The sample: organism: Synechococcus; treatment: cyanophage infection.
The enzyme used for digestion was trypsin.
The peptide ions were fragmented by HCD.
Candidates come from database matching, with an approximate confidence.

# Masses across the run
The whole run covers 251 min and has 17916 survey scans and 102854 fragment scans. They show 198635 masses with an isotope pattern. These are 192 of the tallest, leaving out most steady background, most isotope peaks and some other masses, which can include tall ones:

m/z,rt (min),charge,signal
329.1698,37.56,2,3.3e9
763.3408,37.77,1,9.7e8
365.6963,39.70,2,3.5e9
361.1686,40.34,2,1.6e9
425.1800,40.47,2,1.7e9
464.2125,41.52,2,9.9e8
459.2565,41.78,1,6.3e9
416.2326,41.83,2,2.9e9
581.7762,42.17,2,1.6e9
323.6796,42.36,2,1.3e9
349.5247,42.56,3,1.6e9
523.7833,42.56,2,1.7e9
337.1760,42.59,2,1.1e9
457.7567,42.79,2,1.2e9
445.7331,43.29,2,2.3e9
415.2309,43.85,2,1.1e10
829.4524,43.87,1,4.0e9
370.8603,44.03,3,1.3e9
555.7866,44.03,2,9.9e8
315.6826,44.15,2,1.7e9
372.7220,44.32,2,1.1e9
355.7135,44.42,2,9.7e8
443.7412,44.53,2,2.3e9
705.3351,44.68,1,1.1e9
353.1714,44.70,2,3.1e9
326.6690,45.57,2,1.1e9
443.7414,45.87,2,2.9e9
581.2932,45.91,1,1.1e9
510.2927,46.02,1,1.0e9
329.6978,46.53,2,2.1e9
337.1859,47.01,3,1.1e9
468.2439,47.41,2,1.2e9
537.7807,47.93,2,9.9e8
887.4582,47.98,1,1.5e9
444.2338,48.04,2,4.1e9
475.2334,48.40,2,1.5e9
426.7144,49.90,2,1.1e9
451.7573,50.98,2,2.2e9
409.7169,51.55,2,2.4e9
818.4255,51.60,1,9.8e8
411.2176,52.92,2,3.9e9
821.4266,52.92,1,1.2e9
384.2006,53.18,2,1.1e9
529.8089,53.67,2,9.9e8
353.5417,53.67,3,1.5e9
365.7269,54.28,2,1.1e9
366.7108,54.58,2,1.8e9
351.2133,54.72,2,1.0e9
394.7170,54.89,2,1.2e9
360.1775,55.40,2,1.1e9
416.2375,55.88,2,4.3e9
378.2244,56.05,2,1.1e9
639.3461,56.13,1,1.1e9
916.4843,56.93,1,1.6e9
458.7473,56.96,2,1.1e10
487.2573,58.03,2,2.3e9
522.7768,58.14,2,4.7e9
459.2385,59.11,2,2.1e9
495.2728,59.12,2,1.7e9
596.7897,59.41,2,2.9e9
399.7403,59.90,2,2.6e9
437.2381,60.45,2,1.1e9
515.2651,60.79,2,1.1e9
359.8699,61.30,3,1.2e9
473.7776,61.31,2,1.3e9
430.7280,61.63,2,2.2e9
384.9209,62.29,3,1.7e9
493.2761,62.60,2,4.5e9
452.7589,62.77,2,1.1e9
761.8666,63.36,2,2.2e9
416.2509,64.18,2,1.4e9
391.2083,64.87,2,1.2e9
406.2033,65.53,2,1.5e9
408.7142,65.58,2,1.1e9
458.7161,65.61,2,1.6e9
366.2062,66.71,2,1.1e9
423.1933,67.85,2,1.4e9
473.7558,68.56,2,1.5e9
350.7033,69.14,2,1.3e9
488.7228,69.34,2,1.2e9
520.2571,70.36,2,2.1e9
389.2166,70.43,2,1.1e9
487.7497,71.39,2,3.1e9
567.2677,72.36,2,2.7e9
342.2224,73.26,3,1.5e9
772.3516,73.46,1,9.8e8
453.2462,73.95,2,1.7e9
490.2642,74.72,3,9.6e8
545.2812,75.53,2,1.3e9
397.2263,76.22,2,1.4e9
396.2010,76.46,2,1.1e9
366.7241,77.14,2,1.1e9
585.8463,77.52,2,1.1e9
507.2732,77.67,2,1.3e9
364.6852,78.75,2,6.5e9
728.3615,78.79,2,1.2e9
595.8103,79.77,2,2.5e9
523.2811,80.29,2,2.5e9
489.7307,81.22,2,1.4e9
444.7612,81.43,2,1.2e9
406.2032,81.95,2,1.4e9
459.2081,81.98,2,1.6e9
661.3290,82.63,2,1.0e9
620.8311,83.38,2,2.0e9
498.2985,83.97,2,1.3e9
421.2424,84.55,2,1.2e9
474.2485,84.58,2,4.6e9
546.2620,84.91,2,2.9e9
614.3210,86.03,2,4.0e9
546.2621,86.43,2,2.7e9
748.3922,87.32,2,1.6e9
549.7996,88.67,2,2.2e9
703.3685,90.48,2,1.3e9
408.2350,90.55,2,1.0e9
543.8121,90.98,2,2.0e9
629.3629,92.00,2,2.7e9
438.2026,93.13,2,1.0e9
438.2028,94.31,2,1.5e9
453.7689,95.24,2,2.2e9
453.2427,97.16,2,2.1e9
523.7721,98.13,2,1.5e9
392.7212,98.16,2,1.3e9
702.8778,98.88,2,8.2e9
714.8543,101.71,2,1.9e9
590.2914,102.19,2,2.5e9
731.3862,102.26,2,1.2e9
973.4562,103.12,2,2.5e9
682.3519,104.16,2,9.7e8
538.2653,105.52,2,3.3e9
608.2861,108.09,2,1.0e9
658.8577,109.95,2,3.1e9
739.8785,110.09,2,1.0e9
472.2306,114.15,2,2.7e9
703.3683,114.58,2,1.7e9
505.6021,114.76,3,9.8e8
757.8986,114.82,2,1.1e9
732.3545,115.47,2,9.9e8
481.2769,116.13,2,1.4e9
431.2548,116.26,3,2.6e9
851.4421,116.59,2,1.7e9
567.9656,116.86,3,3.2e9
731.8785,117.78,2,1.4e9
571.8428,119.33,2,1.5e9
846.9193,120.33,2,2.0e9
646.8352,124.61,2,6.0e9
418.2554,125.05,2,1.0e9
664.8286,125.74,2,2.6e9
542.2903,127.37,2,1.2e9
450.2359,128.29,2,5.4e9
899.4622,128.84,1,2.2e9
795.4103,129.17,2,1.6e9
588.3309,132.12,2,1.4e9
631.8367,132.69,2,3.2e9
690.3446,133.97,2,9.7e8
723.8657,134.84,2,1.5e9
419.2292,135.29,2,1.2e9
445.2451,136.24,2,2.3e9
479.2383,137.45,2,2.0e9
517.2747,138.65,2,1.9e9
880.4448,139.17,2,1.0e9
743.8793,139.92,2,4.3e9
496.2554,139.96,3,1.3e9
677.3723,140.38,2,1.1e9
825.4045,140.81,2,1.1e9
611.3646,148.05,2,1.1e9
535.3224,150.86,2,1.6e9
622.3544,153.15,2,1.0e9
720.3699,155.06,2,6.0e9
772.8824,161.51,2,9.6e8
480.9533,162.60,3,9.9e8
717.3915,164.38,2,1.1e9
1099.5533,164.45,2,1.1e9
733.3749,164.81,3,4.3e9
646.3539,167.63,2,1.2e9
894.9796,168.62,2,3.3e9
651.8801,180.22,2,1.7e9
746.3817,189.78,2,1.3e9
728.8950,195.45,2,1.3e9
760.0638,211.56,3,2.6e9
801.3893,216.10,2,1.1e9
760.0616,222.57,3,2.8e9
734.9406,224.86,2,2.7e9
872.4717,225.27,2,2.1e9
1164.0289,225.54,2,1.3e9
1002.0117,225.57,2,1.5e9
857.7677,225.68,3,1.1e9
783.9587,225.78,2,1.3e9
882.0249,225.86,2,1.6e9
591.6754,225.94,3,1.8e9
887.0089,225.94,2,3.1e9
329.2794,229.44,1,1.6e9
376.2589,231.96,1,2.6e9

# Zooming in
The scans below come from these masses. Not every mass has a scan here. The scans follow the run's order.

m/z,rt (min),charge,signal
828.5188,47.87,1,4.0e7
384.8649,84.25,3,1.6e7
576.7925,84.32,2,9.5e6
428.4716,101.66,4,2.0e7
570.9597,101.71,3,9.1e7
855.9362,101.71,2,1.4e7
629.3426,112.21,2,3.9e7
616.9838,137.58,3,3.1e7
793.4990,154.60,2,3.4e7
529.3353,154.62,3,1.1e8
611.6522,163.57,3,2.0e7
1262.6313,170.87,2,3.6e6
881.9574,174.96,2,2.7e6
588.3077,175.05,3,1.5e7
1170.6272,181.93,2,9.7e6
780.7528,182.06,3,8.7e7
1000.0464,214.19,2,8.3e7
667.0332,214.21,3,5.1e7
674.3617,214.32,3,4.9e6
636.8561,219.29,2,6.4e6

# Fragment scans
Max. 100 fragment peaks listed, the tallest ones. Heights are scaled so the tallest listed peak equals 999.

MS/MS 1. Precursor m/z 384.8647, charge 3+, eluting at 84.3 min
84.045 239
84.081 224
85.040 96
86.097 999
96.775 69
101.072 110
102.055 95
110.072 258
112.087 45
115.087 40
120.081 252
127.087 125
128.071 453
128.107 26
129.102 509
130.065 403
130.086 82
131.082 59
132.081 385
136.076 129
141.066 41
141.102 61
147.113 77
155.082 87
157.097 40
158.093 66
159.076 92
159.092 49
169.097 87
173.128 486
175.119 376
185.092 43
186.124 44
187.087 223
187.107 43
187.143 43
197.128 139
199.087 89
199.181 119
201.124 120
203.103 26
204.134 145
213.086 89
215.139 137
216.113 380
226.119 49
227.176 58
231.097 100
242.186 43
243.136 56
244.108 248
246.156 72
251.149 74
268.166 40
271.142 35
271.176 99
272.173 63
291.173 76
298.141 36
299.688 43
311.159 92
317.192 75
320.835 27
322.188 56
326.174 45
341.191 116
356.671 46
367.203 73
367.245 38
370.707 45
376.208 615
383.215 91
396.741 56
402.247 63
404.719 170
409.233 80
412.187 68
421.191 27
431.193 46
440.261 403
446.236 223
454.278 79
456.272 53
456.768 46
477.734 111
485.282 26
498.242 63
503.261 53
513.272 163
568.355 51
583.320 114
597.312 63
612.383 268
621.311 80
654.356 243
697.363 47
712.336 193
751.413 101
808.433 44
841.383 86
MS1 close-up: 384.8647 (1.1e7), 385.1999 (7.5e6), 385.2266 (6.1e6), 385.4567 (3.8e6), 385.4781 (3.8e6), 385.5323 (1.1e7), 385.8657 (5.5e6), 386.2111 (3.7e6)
Peak labels: y(1) +K at 147.113; y(2) +G at 204.134; y(3) +H at 341.191; y(4) +L at 454.278; y(5) +T(+27.99) at 583.320; y(6) +A at 654.356; y(7) +P at 751.413; y(7)++ at 376.208; y(8) +G at 808.433; y(8)++ at 404.719; b(2) +GW at 244.108; y(1)-H2O at 129.102; y(1)-NH3 at 130.086; y(2)-H2O at 186.124; y(2)-NH3 at 187.107; y(7)-H2O++ at 367.203; y(9)-H2O++ at 446.236; a(2) at 216.113; internal GPA at 226.119; internal PAT(+27.99) at 298.141; K-NH3 immonium at 84.081; L/I immonium at 86.097; H immonium at 110.072; W immonium at 159.092
First choice: GWTGPAT(+27.99)LHGK, 90%

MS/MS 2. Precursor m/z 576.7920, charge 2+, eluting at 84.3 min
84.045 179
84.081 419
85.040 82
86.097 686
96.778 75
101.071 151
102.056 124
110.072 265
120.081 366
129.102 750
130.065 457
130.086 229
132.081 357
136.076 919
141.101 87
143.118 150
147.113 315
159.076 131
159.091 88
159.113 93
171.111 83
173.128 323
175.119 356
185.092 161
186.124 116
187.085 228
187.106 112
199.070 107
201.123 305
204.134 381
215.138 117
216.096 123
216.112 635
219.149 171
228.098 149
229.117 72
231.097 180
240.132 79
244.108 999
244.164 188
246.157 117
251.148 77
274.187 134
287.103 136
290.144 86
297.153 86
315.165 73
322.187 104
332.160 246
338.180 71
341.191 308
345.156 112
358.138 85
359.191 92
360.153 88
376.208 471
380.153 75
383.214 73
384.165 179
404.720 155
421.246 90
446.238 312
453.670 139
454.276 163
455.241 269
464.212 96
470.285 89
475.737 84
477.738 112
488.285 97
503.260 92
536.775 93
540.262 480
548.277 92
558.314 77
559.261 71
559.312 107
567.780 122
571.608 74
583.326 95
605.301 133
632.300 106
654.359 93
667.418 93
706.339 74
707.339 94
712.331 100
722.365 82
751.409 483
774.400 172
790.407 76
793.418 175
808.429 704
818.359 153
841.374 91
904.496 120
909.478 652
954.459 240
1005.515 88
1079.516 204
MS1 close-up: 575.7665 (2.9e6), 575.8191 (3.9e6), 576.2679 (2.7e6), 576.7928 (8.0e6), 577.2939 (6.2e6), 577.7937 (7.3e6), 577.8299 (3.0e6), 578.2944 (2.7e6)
Same neutral mass as scan 1, in a different charge state and at about the same time. Shared peaks include scan 1's y(3), y(4), y(5), y(6), y(7), y(7)++, y(8) and y(8)++.
Peak labels: y(1) +K at 147.113; y(2) +G at 204.134; y(3) +H at 341.191; y(4) +L at 454.276; y(5) +T(+27.99) at 583.326; y(6) +A at 654.359; y(7) +P at 751.409; y(7)++ at 376.208; y(8) +G at 808.429; y(8)++ at 404.720; y(9) +T at 909.478; y(9)++ at 455.241; y(10)++ +W at 548.277; b(2) +GW at 244.108; b(3) +T at 345.156; y(1)-H2O at 129.102; y(1)-NH3 at 130.086; y(2)-H2O at 186.124; y(2)-NH3 at 187.106; y(9)-H2O++ at 446.238; b(4)-H2O at 384.165; a(2) at 216.112; internal PAT(+27.99)LHG at 605.301; K-NH3 immonium at 84.081; L/I immonium at 86.097; H immonium at 110.072; W immonium at 159.091
First choice: GWTGPAT(+27.99)LHGK, 90%

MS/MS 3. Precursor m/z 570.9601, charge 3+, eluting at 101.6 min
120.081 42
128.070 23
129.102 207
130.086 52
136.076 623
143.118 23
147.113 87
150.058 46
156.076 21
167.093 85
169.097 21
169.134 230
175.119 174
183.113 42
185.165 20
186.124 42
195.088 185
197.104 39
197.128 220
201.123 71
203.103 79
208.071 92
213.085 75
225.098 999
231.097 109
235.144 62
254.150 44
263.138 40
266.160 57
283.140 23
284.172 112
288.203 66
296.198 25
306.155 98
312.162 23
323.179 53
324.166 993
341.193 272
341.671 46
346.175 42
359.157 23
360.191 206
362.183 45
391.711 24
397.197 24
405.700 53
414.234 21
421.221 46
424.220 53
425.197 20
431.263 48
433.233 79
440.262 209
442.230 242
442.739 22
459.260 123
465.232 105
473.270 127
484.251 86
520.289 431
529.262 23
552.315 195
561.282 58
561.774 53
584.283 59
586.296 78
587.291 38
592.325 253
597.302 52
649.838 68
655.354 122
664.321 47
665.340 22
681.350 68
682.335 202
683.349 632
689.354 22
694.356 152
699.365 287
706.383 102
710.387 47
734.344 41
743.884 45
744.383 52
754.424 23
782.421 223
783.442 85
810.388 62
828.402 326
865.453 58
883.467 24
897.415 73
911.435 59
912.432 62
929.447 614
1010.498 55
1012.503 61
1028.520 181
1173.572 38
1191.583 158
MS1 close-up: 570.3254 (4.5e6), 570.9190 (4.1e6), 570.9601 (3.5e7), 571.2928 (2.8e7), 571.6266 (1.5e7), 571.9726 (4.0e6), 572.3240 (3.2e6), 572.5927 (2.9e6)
Peak labels: y(1) +K at 147.113; y(2) +H at 284.172; y(3) +G at 341.193; y(4) +V at 440.262; y(6) +QM at 699.365; y(7) +E at 828.402; y(8) +T at 929.447; y(8)++ at 465.232; y(9) +V at 1028.520; y(10) +Y at 1191.583; y(12)++ +PV at 694.356; y(13)++ +V at 743.884; b(2) +AH(+15.99) at 225.098; b(3) +V at 324.166; b(4) +P at 421.221; b(5) +V at 520.289; b(6) +Y at 683.349; b(7) +V at 782.421; b(7)++ at 391.711; b(8) +T at 883.467; b(9) +E at 1012.503; y(1)-H2O at 129.102; y(1)-NH3 at 130.086; y(2)-H2O at 266.160; y(6)-NH3 at 682.335; y(6)-NH3++ at 341.671; y(7)-H2O at 810.388; y(7)-H2O++ at 405.700; y(8)-H2O at 911.435; y(8)-NH3 at 912.432; y(9)-H2O at 1010.498; y(10)-H2O at 1173.572; y(10)-H2O++ at 587.291; b(3)-H2O at 306.155; b(6)-H2O at 665.340; b(8)-H2O at 865.453; b(8)-H2O++ at 433.233; b(10)-H2O++ at 561.774; a(2) at 197.104; a(6) at 655.354; a(7) at 754.424; internal GH-CO at 167.093; internal VP-CO at 169.134; internal VT-H2O at 183.113; internal GH at 195.088; internal VP at 197.128; internal VT at 201.123; internal TE-CO at 203.103; internal TE-H2O at 213.085; internal TE at 231.097; internal VY-CO at 235.144; internal VY at 263.138; internal VPV at 296.198; internal TEQ at 359.157; internal PVY at 360.191; internal MVGH at 425.197; internal VPVY at 459.260; internal PVYVTE at 689.354; Y immonium at 136.076; y(13)++ isotope at 744.383
First choice: AH(+15.99)VPVYVTEQMVGHK, 75%

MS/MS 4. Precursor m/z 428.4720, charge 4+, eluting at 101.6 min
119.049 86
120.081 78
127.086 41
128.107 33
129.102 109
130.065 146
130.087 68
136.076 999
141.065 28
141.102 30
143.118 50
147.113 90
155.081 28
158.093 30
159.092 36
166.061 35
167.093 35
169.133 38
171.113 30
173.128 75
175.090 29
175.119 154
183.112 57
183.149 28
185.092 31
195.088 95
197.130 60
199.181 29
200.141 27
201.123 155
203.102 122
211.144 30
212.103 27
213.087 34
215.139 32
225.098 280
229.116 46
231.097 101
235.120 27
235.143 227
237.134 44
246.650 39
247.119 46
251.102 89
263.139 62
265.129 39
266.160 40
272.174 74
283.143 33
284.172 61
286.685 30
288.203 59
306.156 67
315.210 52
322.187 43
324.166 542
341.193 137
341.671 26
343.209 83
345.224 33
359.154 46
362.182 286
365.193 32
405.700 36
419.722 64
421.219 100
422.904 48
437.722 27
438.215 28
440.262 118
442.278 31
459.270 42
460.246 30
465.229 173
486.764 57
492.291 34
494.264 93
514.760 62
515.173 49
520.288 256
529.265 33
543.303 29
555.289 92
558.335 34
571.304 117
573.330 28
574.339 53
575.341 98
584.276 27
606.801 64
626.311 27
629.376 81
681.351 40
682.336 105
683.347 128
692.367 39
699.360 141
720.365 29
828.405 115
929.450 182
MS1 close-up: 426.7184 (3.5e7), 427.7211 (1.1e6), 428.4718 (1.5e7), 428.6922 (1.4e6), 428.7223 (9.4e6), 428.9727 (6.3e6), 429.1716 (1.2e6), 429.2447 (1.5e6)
Peak labels: y(1) +K at 147.113; y(2) +H at 284.172; y(3) +G at 341.193; y(4) +V at 440.262; y(5) +M at 571.304; y(6) +Q at 699.360; y(7) +E at 828.405; y(8) +T at 929.450; y(8)++ at 465.229; y(9)++ +V at 514.760; b(2) +AH(+15.99) at 225.098; b(3) +V at 324.166; b(4) +P at 421.219; b(5) +V at 520.288; b(6) +Y at 683.347; y(1)-H2O at 129.102; y(1)-NH3 at 130.087; y(2)-H2O at 266.160; y(6)-NH3 at 682.336; y(6)-NH3++ at 341.671; y(7)-H2O++ at 405.700; b(3)-H2O at 306.156; a(5) at 492.291; internal GH-CO at 167.093; internal VP-CO at 169.133; internal VT-CO at 173.128; internal VT-H2O at 183.112; internal GH at 195.088; internal VP at 197.130; internal VT at 201.123; internal TE-CO at 203.102; internal TE-H2O at 213.087; internal TE at 231.097; internal VY-CO at 235.143; internal VY at 263.139; internal TEQ at 359.154; Y immonium at 136.076
First choice: AH(+15.99)VPVYVTEQMVGHK, 75%

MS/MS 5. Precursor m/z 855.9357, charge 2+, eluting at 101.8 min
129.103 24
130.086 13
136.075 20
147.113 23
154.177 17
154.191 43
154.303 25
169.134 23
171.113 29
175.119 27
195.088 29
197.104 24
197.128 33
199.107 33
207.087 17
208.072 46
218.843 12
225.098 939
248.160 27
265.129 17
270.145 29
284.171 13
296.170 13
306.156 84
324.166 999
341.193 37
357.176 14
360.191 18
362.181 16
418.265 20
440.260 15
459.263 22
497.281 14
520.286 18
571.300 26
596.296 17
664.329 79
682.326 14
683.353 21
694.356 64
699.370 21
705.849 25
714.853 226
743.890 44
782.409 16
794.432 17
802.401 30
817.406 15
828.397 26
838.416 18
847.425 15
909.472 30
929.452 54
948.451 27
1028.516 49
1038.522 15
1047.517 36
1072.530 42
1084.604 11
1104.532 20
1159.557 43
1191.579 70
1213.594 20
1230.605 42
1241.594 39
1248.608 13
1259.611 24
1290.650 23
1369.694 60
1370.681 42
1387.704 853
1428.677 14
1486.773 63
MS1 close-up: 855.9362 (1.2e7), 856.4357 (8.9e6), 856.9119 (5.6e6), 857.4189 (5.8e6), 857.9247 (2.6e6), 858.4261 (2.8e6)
Peak labels: y(1) +K at 147.113; y(2) +H at 284.171; y(3) +G at 341.193; y(4) +V at 440.260; y(5) +M at 571.300; y(7) +EQ at 828.397; y(8) +T at 929.452; y(9) +V at 1028.516; y(10) +Y at 1191.579; y(10)++ at 596.296; y(11) +V at 1290.650; y(12) +P at 1387.704; y(12)++ at 694.356; y(13) +V at 1486.773; y(13)++ at 743.890; b(2) +AH(+15.99) at 225.098; b(3) +V at 324.166; b(5) +PV at 520.286; b(6) +Y at 683.353; b(7) +V at 782.409; b(12) at 1370.681; y(1)-H2O at 129.103; y(1)-NH3 at 130.086; y(6)-NH3 at 682.326; y(12)-H2O at 1369.694; b(2)-H2O at 207.087; b(3)-H2O at 306.156; a(2) at 197.104; a(3) at 296.170; parent-NH3++ at 847.425; internal VP-CO at 169.134; internal GH at 195.088; internal VP at 197.128; internal PVY at 360.191; internal VPVY at 459.263; Y immonium at 136.075
First choice: AH(+15.99)VPVYVTEQMVGHK, 75%

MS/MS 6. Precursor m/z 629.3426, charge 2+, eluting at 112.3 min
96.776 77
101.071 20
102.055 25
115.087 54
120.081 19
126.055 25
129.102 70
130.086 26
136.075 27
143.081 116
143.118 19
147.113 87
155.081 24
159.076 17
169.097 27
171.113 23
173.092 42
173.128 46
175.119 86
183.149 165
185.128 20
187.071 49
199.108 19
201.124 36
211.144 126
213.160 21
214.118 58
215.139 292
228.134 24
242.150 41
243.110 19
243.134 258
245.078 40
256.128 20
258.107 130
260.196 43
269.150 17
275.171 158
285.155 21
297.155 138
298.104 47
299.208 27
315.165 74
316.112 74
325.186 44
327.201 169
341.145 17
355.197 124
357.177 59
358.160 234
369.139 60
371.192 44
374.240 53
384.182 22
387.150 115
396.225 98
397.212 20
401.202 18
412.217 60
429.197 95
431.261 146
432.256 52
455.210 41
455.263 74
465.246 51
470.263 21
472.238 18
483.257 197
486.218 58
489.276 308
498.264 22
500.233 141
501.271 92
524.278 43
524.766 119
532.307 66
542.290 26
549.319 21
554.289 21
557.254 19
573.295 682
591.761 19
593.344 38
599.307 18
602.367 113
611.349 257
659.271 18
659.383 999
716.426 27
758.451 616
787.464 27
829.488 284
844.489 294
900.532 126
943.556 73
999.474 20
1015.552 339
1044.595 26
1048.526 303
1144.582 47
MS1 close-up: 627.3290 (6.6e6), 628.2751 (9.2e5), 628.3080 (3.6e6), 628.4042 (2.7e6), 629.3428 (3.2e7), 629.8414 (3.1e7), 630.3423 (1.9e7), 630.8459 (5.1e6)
Peak labels: y(1) +R at 175.119; y(4) +SVA at 432.256; y(5) +G at 489.276; y(6) +I at 602.367; y(7) +G at 659.383; y(8) +V at 758.451; y(9) +A at 829.488; y(10) +A at 900.532; y(11) +D at 1015.552; y(12) +E at 1144.582; b(2) +LE at 243.134; b(3) +D at 358.160; b(4) +A at 429.197; b(5) +A at 500.233; b(6) +V at 599.307; a(2) at 215.139; a(4) at 401.202; a(5) at 472.238; internal AA-CO at 115.087; internal AA at 143.081; internal AV-CO at 143.118; internal DA-CO at 159.076; internal AV at 171.113; internal DA at 187.071; internal AVG at 228.134; internal AAV at 242.150; internal ED at 245.078; internal DAA at 258.107; internal EDA-H2O at 298.104; internal GIGS at 315.165; internal EDA at 316.112; internal VGIG at 327.201; internal DAAV at 357.177; internal EDAA at 387.150; E immonium at 102.055
First choice: LEDAAVGIGSVAR, 99%

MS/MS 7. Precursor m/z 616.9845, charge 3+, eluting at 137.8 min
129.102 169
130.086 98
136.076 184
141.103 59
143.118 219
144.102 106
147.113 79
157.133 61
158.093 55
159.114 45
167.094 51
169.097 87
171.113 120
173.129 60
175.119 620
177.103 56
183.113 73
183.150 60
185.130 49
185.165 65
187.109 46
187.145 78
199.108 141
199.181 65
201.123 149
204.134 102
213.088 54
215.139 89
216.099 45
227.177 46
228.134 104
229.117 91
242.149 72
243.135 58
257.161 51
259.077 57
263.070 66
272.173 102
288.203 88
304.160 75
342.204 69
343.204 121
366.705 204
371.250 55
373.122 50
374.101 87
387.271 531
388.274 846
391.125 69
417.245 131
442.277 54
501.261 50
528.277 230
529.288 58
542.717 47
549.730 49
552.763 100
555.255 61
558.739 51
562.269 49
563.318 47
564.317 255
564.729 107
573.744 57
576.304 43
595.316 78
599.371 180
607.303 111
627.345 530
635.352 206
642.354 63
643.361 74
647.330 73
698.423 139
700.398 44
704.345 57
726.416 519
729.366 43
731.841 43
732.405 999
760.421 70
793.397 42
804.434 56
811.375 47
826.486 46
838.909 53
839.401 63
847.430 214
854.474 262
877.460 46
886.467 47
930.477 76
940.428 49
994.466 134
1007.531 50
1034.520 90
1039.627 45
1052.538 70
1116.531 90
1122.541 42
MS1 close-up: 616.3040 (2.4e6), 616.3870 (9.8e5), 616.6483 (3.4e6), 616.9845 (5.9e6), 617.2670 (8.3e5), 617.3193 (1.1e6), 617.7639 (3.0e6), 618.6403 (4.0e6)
Peak labels: y(1) +R at 175.119; y(2) +E at 304.160; y(3) +L at 417.245; y(4) +F at 564.317; y(5) +A at 635.352; y(6) +P at 732.405; y(6)++ at 366.705; y(7) +D at 847.430; y(8) +M(+15.99) at 994.466; b(4) at 528.277; b(5) +V at 627.345; b(6) +V at 726.416; b(7) +Q at 854.474; b(8)++ +M(+15.99) at 501.261; b(9) +D at 1116.531; b(10)++ +P at 607.303; y(1)-NH3 at 158.093; y(9)-H2O++ at 552.763; b(9)-CH4SO at 1052.538; a(6) at 698.423; parent-CH4SO+++ at 595.316; internal PA-CO at 141.103; internal PA at 169.097; internal Q(+0.98)V-CO at 201.123; internal DP at 213.088; internal LQ(+0.98)-CO at 215.139; internal VQ at 228.134; internal Q(+0.98)V at 229.117; internal LQ(+0.98) at 243.135; internal M(+15.99)D at 263.070; internal LQ(+0.98)V at 342.204; internal QM(+15.99)D at 391.125
First choice: ERLQ(+0.98)VVQM(+15.99)DPAFLER as its M+1 isotope, 90%

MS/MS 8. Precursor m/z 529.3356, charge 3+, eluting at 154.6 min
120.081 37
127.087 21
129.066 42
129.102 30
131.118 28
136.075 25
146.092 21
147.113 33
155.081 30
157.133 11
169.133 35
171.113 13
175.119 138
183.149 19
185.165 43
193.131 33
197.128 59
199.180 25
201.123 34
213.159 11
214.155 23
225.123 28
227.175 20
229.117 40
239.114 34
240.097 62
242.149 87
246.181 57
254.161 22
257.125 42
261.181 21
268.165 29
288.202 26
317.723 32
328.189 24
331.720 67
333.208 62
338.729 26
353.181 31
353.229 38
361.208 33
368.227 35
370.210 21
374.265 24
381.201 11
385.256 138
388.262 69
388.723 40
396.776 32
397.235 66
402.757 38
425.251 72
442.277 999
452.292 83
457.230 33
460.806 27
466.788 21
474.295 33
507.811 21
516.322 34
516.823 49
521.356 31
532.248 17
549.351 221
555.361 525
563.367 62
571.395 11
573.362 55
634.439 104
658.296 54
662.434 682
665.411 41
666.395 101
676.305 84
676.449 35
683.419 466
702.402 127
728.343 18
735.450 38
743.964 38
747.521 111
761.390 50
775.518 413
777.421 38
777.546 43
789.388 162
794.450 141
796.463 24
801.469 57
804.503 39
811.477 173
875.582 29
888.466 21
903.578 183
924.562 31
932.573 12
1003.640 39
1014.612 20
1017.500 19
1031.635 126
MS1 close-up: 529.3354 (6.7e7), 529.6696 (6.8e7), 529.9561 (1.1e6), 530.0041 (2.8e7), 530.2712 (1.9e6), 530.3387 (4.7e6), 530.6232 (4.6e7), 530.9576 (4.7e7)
Peak labels: y(1) +R at 175.119; y(2) +L at 288.202; y(3) +P at 385.256; y(3)++ at 193.131; y(4) +G at 442.277; y(5) +I at 555.361; y(6) +Q at 683.419; y(7) +Q at 811.477; y(8) +L at 924.562; y(13)++ at 743.964; b(2) +VP at 197.128; b(3) +R at 353.229; b(5) +PV at 549.351; b(6) +L at 662.434; b(6)++ at 331.720; b(7) +L at 775.518; b(7)++ at 388.262; b(8) +Q at 903.578; b(8)++ at 452.292; b(9) +Q at 1031.635; b(9)++ at 516.322; y(3)-NH3 at 368.227; y(4)-NH3 at 425.251; y(6)-NH3 at 666.395; y(7)-NH3 at 794.450; y(13)-NH3++ at 735.450; b(9)-NH3 at 1014.612; b(9)-NH3++ at 507.811; a(2) at 169.133; a(5) at 521.356; a(6) at 634.439; a(7) at 747.521; a(8) at 875.582; a(9) at 1003.640; internal GP-CO at 127.087; internal GP at 155.081; internal IG at 171.113; internal VL-CO at 185.165; internal LL-CO at 199.180; internal VL at 213.159; internal LQ-CO at 214.155; internal LL at 227.175; internal LQ at 242.149; internal PR at 254.161; internal QQ at 257.125; internal IGP at 268.165; internal LQQ at 370.210; internal PRPVL at 563.367; internal PRPVLL at 676.449
First choice: VPRPVLLQQIGPLR, 99%

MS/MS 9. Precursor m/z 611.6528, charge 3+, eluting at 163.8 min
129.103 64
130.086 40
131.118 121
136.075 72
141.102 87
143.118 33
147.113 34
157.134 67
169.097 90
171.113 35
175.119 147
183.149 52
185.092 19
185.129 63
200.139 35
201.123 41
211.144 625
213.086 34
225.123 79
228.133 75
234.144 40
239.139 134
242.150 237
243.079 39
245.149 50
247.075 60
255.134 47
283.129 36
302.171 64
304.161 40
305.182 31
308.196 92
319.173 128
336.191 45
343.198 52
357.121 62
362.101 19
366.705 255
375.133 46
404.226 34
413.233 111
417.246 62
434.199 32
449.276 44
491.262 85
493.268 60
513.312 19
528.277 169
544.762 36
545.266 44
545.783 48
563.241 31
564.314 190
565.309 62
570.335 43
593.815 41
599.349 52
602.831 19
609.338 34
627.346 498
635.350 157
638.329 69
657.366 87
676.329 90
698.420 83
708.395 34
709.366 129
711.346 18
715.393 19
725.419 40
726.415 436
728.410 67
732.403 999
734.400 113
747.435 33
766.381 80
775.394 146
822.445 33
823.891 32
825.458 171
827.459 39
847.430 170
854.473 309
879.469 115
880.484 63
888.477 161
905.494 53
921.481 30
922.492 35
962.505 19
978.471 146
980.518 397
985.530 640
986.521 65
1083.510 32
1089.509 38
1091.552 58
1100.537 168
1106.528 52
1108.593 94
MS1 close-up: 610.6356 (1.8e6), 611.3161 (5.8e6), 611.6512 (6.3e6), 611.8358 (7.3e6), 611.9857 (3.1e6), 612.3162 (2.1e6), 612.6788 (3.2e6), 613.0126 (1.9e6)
Peak labels: y(1) +R at 175.119; y(2) +E at 304.161; y(3) +L at 417.246; y(4) +F at 564.314; y(5) +A at 635.350; y(6) +P at 732.403; y(6)++ at 366.705; y(7) +D at 847.430; y(8) +M at 978.471; y(9) +Q at 1106.528; b(4) at 528.277; b(5) +V at 627.346; b(6) +V at 726.415; b(7) +Q at 854.473; b(9) +MD at 1100.537; y(9)-NH3 at 1089.509; y(9)-H2O++ at 544.762; b(5)-H2O at 609.338; b(9)-NH3 at 1083.510; a(5) at 599.349; a(6) at 698.420; internal PA-CO at 141.102; internal PA at 169.097; internal DP-CO at 185.092; internal VQ-CO at 200.139; internal DP at 213.086; internal VQ at 228.133; internal MD at 247.075; internal QMD at 375.133; y(9)-H2O++ isotope at 545.266
First choice: ERLQ(+0.98)VVQMDPAFLER as its M+1 isotope, 90%

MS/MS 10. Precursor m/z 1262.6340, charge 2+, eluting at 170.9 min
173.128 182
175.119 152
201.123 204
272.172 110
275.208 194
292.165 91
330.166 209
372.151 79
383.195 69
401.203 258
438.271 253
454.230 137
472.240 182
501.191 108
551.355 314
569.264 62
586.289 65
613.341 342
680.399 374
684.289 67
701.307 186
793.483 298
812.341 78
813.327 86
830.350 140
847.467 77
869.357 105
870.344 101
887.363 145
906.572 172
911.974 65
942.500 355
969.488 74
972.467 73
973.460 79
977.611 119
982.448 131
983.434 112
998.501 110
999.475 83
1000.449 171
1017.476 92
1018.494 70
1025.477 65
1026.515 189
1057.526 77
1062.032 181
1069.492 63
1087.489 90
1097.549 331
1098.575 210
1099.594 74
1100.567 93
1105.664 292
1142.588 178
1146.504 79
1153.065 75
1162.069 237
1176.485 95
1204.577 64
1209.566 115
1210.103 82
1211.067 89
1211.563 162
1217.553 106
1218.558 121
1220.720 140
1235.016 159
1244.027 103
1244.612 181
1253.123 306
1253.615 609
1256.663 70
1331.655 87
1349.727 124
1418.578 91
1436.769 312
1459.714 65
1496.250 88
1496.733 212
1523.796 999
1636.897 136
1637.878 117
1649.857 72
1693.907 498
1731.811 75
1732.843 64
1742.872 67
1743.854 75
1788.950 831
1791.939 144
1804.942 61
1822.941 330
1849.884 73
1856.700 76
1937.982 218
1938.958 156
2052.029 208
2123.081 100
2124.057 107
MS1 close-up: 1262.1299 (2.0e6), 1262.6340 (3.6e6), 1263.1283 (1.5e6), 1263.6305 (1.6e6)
Peak labels: y(2) +KK at 275.208; y(3) +Y at 438.271; y(4) +L at 551.355; y(5) +E at 680.399; y(6) +L at 793.483; y(7) +L at 906.572; y(8) +A at 977.611; y(9) +Q at 1105.664; y(11) +ED at 1349.727; y(12) +S at 1436.769; y(13) +S at 1523.796; y(14) +I at 1636.897; y(15) +G at 1693.907; y(15)++ at 847.467; y(16) +E at 1822.941; y(16)++ at 911.974; y(17) +D at 1937.982; y(17)++ at 969.488; y(18) +N at 2052.029; y(18)++ at 1026.515; y(19) +A at 2123.081; y(19)++ at 1062.032; y(20)++ +A at 1097.549; y(21)++ +E at 1162.069; b(2) +SI at 201.123; b(3) +E at 330.166; b(4) +A at 401.203; b(5) +A at 472.240; b(6) +N at 586.289; b(7) +D at 701.307; b(8) +E at 830.350; b(9) +G at 887.363; b(10) +I at 1000.449; b(11) +S at 1087.489; b(14) +SED at 1418.578; y(16)-H2O at 1804.942; y(21)-H2O++ at 1153.065; y(22)-NH3++ at 1210.103; b(4)-H2O at 383.195; b(5)-H2O at 454.230; b(6)-NH3 at 569.264; b(7)-NH3 at 684.289; b(8)-H2O at 812.341; b(8)-NH3 at 813.327; b(9)-H2O at 869.357; b(9)-NH3 at 870.344; b(10)-H2O at 982.448; b(10)-NH3 at 983.434; b(11)-H2O at 1069.492; a(2) at 173.128; a(10) at 972.467; parent-H2O++ at 1253.123; parent-NH3++ at 1253.615; internal YK at 292.165; internal AAND at 372.151
First choice: SIEAANDEGISSEDQALLELYKK as its M+1 isotope, 99%

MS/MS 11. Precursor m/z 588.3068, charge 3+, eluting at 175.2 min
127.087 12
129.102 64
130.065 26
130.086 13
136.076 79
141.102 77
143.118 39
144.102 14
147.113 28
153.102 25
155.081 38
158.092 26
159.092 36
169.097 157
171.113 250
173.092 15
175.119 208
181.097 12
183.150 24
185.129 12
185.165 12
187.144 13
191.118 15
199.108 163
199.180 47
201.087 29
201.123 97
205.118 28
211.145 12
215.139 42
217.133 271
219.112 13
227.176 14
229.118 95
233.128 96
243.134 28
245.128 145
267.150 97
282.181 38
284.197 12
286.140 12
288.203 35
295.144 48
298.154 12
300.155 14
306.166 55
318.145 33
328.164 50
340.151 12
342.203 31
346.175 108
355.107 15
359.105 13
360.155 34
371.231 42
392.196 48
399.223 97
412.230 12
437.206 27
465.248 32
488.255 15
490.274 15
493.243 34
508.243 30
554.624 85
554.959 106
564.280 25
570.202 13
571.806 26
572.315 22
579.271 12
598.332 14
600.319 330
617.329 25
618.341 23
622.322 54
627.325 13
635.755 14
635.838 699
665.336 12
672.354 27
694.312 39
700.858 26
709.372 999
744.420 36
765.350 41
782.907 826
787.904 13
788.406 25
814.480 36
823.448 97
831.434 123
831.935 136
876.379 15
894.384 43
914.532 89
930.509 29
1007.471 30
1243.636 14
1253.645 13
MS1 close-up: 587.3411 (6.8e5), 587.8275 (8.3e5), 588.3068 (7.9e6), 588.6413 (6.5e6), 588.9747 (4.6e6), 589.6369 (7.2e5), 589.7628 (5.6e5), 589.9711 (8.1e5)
Peak labels: y(1) +R at 175.119; y(2) +I at 288.203; y(4) +FY at 598.332; y(6) +PQ at 823.448; y(6)++ at 412.230; y(7)++ +R at 490.274; y(8)++ +Y at 571.806; y(9)++ +G at 600.319; y(10)++ +A at 635.838; y(11)++ +F at 709.372; y(12)++ +F at 782.907; y(13)++ +P at 831.434; y(13)+++ at 554.624; b(2) +TP at 199.108; b(3) +F at 346.175; b(4) +F at 493.243; b(5) +A at 564.280; y(1)-NH3 at 158.092; y(10)-NH3 at 1253.645; y(10)-NH3++ at 627.325; y(11)-NH3++ at 700.858; b(2)-H2O at 181.097; b(3)-H2O at 328.164; a(2) at 171.113; a(4) at 465.248; internal FA-CO at 191.118; internal PF-CO at 217.133; internal FA at 219.112; internal PF at 245.128; internal FF-CO at 267.150; internal FF at 295.144; internal PFF at 392.196; Y immonium at 136.076; y(13)+++ isotope at 554.959; y(13)++ isotope at 831.935
First choice: TPFFAGYRPQFYIR, 99%

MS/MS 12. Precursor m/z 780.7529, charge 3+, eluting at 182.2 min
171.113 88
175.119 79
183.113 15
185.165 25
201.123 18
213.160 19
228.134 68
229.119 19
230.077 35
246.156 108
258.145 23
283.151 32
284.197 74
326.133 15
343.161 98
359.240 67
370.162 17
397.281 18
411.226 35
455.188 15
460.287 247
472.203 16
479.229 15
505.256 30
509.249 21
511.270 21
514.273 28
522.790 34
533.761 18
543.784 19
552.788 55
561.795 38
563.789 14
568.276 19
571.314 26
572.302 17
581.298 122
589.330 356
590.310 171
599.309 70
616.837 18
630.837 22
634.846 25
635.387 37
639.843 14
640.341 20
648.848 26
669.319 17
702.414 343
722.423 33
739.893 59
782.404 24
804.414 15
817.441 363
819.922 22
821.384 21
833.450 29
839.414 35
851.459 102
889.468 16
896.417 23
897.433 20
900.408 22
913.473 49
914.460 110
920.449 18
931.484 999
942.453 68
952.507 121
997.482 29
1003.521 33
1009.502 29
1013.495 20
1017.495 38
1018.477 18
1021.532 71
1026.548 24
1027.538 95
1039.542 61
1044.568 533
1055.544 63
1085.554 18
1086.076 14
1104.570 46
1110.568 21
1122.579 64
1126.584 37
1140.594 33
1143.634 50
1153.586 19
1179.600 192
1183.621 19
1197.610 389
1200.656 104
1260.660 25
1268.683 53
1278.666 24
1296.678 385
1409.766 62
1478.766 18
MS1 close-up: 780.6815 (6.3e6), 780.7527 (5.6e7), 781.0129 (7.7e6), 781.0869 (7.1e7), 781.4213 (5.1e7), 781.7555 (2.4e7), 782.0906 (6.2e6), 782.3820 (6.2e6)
Peak labels: y(1) +R at 175.119; y(2) +A at 246.156; y(3) +I at 359.240; y(4) +T at 460.287; y(5) +E at 589.330; y(6) +L at 702.414; y(7) +D at 817.441; y(8) +N at 931.484; y(9) +I at 1044.568; y(9)++ at 522.790; y(10) +V at 1143.634; y(11) +G at 1200.656; b(2) +AV at 171.113; b(3) +I at 284.197; b(4) +L at 397.281; b(6) +TH at 635.387; b(7) +S at 722.423; b(8) +E at 851.459; b(9) +T at 952.507; b(10) +S at 1039.542; b(11) +T at 1140.594; b(12) +G at 1197.610; b(12)++ at 599.309; b(13) +V at 1296.678; b(13)++ at 648.848; b(14) +I at 1409.766; b(16)++ +ND at 819.922; y(5)-H2O at 571.314; y(5)-NH3 at 572.302; y(8)-H2O at 913.473; y(8)-NH3 at 914.460; y(9)-H2O at 1026.548; y(9)-NH3 at 1027.538; y(9)-NH3++ at 514.273; y(11)-NH3 at 1183.621; y(21)-NH3++ at 1126.584; b(8)-H2O at 833.450; b(10)-H2O at 1021.532; b(10)-H2O++ at 511.270; b(11)-H2O at 1122.579; b(11)-H2O++ at 561.795; b(12)-H2O at 1179.600; b(13)-H2O at 1278.666; b(13)-H2O++ at 639.843; a(13) at 1268.683; internal VI-CO at 185.165; internal DL-CO at 201.123; internal VI at 213.160; internal IN at 228.134; internal DL at 229.119; internal ND at 230.077; internal TGV at 258.145; internal IND at 343.161; internal THSE at 455.188; internal NDLE at 472.203; b(13)-H2O++ isotope at 640.341
First choice: AVILTHSETSTGVINDLETIAR, 99%

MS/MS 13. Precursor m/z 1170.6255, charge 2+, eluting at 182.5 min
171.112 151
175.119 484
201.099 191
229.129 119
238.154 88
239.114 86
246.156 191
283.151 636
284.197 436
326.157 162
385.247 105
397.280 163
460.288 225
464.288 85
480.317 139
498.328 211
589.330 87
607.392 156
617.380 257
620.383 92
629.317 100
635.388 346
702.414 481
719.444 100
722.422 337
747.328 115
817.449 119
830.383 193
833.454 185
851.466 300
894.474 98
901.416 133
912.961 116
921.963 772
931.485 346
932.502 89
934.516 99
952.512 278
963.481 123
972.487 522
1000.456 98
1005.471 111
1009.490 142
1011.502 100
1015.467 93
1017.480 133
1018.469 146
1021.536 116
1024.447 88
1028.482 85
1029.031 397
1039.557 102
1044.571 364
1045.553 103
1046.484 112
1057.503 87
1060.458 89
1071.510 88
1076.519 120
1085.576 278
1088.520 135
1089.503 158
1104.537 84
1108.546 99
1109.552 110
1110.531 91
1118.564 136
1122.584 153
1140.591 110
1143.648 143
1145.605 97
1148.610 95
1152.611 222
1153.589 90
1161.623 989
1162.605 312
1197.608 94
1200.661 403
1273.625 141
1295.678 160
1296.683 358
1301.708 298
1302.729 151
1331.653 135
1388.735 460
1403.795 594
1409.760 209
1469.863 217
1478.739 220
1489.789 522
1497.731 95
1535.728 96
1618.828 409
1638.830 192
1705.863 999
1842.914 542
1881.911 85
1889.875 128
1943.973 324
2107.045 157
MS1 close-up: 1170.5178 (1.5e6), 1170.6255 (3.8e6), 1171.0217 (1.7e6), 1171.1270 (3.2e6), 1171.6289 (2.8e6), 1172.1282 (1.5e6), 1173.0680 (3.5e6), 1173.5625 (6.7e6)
The same neutral mass as scan 12, at another charge and at about the same time. Shared peaks include that scan's y(4), y(5), y(6), y(7), y(8), y(9), y(10) and y(11).
Peak labels: y(1) +R at 175.119; y(2) +A at 246.156; y(4) +TI at 460.288; y(5) +E at 589.330; y(6) +L at 702.414; y(7) +D at 817.449; y(8) +N at 931.485; y(9) +I at 1044.571; y(10) +V at 1143.648; y(11) +G at 1200.661; y(12) +T at 1301.708; y(13) +S at 1388.735; y(14) +T at 1489.789; y(15) +E at 1618.828; y(16) +S at 1705.863; y(17) +H at 1842.914; y(17)++ at 921.963; y(18) +T at 1943.973; y(18)++ at 972.487; y(19)++ +L at 1029.031; y(20)++ +I at 1085.576; b(2) +AV at 171.112; b(3) +I at 284.197; b(4) +L at 397.280; b(5) +T at 498.328; b(6) +H at 635.388; b(7) +S at 722.422; b(8) +E at 851.466; b(9) +T at 952.512; b(11) +ST at 1140.591; b(12) +G at 1197.608; b(13) +V at 1296.683; b(14) +I at 1409.760; b(16) +ND at 1638.830; y(2)-NH3 at 229.129; y(17)-H2O++ at 912.961; y(18)-H2O++ at 963.481; b(5)-H2O at 480.317; b(6)-H2O at 617.380; b(8)-H2O at 833.454; b(10)-H2O at 1021.536; b(11)-H2O at 1122.584; a(6) at 607.392; parent-H2O++ at 1161.623; internal TH at 239.114
First choice: AVILTHSETSTGVINDLETIAR, 99%

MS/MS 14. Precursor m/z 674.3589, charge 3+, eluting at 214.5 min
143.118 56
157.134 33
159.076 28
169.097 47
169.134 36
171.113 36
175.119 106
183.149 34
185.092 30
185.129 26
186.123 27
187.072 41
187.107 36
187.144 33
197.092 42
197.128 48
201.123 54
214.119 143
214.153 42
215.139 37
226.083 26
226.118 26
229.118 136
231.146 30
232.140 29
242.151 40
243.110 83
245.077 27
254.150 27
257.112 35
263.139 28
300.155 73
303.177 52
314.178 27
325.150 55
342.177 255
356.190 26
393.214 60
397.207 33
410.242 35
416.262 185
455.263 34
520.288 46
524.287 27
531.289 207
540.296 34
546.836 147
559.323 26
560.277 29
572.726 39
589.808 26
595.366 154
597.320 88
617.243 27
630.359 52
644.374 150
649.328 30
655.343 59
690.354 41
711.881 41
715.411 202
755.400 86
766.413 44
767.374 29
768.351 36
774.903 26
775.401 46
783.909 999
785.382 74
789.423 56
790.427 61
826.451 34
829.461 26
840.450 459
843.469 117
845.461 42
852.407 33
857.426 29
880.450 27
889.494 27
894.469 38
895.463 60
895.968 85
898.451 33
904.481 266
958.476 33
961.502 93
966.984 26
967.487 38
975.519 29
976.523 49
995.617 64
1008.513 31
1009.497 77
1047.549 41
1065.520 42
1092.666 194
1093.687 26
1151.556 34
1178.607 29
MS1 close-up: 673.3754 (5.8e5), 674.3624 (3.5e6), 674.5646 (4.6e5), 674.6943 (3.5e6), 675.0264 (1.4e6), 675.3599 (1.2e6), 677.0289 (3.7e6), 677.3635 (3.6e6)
Peak labels: y(1) +R at 175.119; y(2) +G at 232.140; y(3) +A at 303.177; y(4) +L at 416.262; y(5) +D at 531.289; y(6) +I at 644.374; y(7) +A at 715.411; y(8) +Q at 843.469; y(12)++ at 655.343; y(13)++ +L at 711.881; y(14)++ +S at 755.400; y(15)++ +G at 783.909; y(16)++ +I at 840.450; y(17)++ +Q at 904.481; y(18)++ +N at 961.502; b(2) +VN at 214.119; b(3) +Q at 342.177; b(4) +I at 455.263; b(10) at 1065.520; b(11) +L at 1178.607; y(15)-H2O++ at 774.903; y(15)-NH3++ at 775.401; y(17)-NH3++ at 895.968; b(2)-NH3 at 197.092; b(3)-NH3 at 325.150; a(2) at 186.123; internal IG-CO at 143.118; internal AI-CO at 157.134; internal IG at 171.113; internal AI at 185.129; internal LT-CO at 187.144; internal LT-H2O at 197.128; internal SL at 201.123; internal QI-CO at 214.153; internal LT at 215.139; internal ID at 229.118; internal QI at 242.151; internal NQ at 243.110; internal AID at 300.155; internal NQI at 356.190
First choice: VNQIGSLTETLQAIDLAGR and a sodium ion in place of a proton (+21.982 Da), position not fixed by the fragments, 90%

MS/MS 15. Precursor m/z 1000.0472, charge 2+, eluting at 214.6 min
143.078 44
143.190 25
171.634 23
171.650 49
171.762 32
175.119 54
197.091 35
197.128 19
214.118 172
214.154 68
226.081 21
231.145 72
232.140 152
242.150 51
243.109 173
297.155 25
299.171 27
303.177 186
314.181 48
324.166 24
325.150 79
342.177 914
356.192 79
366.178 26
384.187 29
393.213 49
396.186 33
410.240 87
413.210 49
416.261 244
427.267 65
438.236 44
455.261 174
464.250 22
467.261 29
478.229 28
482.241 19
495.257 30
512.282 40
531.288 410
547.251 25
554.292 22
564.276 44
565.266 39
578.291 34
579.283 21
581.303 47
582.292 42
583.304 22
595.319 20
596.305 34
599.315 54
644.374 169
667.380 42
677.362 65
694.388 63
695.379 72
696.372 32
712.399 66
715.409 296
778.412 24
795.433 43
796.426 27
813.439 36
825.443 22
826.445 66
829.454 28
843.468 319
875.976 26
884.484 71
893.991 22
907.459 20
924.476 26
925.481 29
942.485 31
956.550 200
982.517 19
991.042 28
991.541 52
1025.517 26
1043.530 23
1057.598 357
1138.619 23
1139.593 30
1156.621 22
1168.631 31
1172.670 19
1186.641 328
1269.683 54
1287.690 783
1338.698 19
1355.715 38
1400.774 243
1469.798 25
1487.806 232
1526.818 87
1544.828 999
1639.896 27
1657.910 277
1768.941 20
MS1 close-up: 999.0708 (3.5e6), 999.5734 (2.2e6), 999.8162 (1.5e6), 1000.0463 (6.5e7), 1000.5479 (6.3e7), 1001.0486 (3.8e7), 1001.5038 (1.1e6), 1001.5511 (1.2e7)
Compared with scan 14, this peptide measures about 21.98 Da lighter. The peaks in common include scan 14's y(1), y(2), y(3), y(4), y(5), y(6), y(7) and y(8). Moved by the same mass, divided by the ion's charge: scan 14's b(10) to 1043.530, b(11) to 1156.621, y(16)++ to 829.454.
Peak labels: y(1) +R at 175.119; y(2) +G at 232.140; y(3) +A at 303.177; y(4) +L at 416.261; y(5) +D at 531.288; y(6) +I at 644.374; y(7) +A at 715.409; y(8) +Q at 843.468; y(9) +L at 956.550; y(10) +T at 1057.598; y(11) +E at 1186.641; y(12) +T at 1287.690; y(13) +L at 1400.774; y(14) +S at 1487.806; y(15) +G at 1544.828; y(16) +I at 1657.910; y(16)++ at 829.454; b(2) +VN at 214.118; b(3) +Q at 342.177; b(4) +I at 455.261; b(5) +G at 512.282; b(6) +S at 599.315; b(7) +L at 712.399; b(8) +T at 813.439; b(9) +E at 942.485; b(10) +T at 1043.530; b(11) +L at 1156.621; b(13) +QA at 1355.715; y(8)-NH3 at 826.445; y(11)-H2O at 1168.631; y(12)-H2O at 1269.683; y(14)-H2O at 1469.798; y(15)-H2O at 1526.818; y(16)-H2O at 1639.896; y(17)-NH3 at 1768.941; y(17)-H2O++ at 884.484; b(2)-NH3 at 197.091; b(3)-H2O at 324.166; b(3)-NH3 at 325.150; b(4)-NH3 at 438.236; b(5)-NH3 at 495.257; b(6)-H2O at 581.303; b(6)-NH3 at 582.292; b(7)-H2O at 694.388; b(8)-H2O at 795.433; b(8)-NH3 at 796.426; b(9)-H2O at 924.476; b(10)-H2O at 1025.517; b(11)-H2O at 1138.619; b(11)-NH3 at 1139.593; b(13)-NH3 at 1338.698; a(3) at 314.181; a(4) at 427.267; parent-H2O++ at 991.042; internal QI-CO at 214.154; internal QI at 242.150; internal NQ at 243.109; internal QIG at 299.171; internal NQI at 356.192; b(9)-H2O isotope at 925.481; parent-H2O++ isotope at 991.541
First choice: VNQIGSLTETLQAIDLAGR, 98%

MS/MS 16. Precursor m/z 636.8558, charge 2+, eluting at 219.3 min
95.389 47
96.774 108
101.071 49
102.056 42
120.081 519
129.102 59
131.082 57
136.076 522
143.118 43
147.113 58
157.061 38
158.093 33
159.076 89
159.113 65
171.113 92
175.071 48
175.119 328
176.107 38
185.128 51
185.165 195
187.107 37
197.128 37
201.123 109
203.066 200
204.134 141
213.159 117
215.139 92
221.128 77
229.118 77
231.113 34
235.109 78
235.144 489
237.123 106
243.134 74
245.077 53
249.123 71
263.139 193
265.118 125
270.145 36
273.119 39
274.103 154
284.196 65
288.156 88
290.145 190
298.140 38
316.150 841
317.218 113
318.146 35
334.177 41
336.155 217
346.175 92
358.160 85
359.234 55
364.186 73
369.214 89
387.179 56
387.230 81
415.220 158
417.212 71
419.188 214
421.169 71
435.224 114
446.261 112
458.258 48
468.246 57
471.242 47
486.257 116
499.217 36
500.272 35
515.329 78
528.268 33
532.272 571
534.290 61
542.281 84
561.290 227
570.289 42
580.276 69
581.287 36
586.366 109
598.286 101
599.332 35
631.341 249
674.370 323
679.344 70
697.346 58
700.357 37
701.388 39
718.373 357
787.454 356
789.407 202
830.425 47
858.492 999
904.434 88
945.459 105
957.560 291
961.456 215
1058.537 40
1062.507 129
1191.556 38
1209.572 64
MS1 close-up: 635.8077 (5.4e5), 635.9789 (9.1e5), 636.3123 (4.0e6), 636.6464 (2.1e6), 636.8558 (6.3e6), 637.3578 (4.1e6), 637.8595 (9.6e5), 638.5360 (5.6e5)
Peak labels: y(1) +K at 147.113; y(2) +G at 204.134; y(3) +L at 317.218; y(4) +E at 446.261; y(5) +D at 561.290; y(6) +I at 674.370; y(7) +L at 787.454; y(8) +A at 858.492; y(9) +V at 957.560; b(2) +SD at 203.066; b(3) +L at 316.150; b(4) +V at 415.220; b(5) +A at 486.257; y(1)-H2O at 129.102; y(2)-NH3 at 187.107; b(3)-H2O at 298.140; b(5)-H2O at 468.246; a(2) at 175.071; a(3) at 288.156; a(5) at 458.258; internal LVA at 284.196; internal IDE at 358.160; internal LIDE at 471.242; E immonium at 102.056
First choice: SDLVALIDELGK, 99%
Likely also present: YVTYAVFTGDASVLEDR, 3+, precursor 635.98. Ions: y(1) at 175.119; b(2) at 263.139; y(2) at 290.145; b(3) at 364.186; y(3) at 419.188; y(4) at 532.272; b(5) at 598.286; y(5) at 631.341; y(6) at 718.373; y(7) at 789.407; y(8) at 904.434; y(9) at 961.456; y(10) at 1062.507; y(11) at 1209.572

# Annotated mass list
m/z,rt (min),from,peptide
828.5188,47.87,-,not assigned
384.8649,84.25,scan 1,GWTGPAT(+27.99)LHGK
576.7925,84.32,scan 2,GWTGPAT(+27.99)LHGK
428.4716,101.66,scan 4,AH(+15.99)VPVYVTEQMVGHK (uncertain)
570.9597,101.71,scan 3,AH(+15.99)VPVYVTEQMVGHK (uncertain)
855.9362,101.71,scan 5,AH(+15.99)VPVYVTEQMVGHK (uncertain)
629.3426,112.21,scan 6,LEDAAVGIGSVAR
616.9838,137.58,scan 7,ERLQ(+0.98)VVQM(+15.99)DPAFLER as its M+1 isotope
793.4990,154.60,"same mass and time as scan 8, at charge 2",VPRPVLLQQIGPLR
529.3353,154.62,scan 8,VPRPVLLQQIGPLR
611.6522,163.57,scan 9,ERLQ(+0.98)VVQMDPAFLER as its M+1 isotope
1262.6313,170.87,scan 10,SIEAANDEGISSEDQALLELYKK as its M+1 isotope
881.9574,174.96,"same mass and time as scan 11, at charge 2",TPFFAGYRPQFYIR
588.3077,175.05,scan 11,TPFFAGYRPQFYIR
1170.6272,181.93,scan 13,AVILTHSETSTGVINDLETIAR
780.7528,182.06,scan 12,AVILTHSETSTGVINDLETIAR
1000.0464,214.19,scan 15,VNQIGSLTETLQAIDLAGR
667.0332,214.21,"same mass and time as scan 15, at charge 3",VNQIGSLTETLQAIDLAGR
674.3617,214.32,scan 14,"VNQIGSLTETLQAIDLAGR and a sodium ion in place of a proton (+21.982 Da), position not fixed by the fragments"
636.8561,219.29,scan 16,SDLVALIDELGK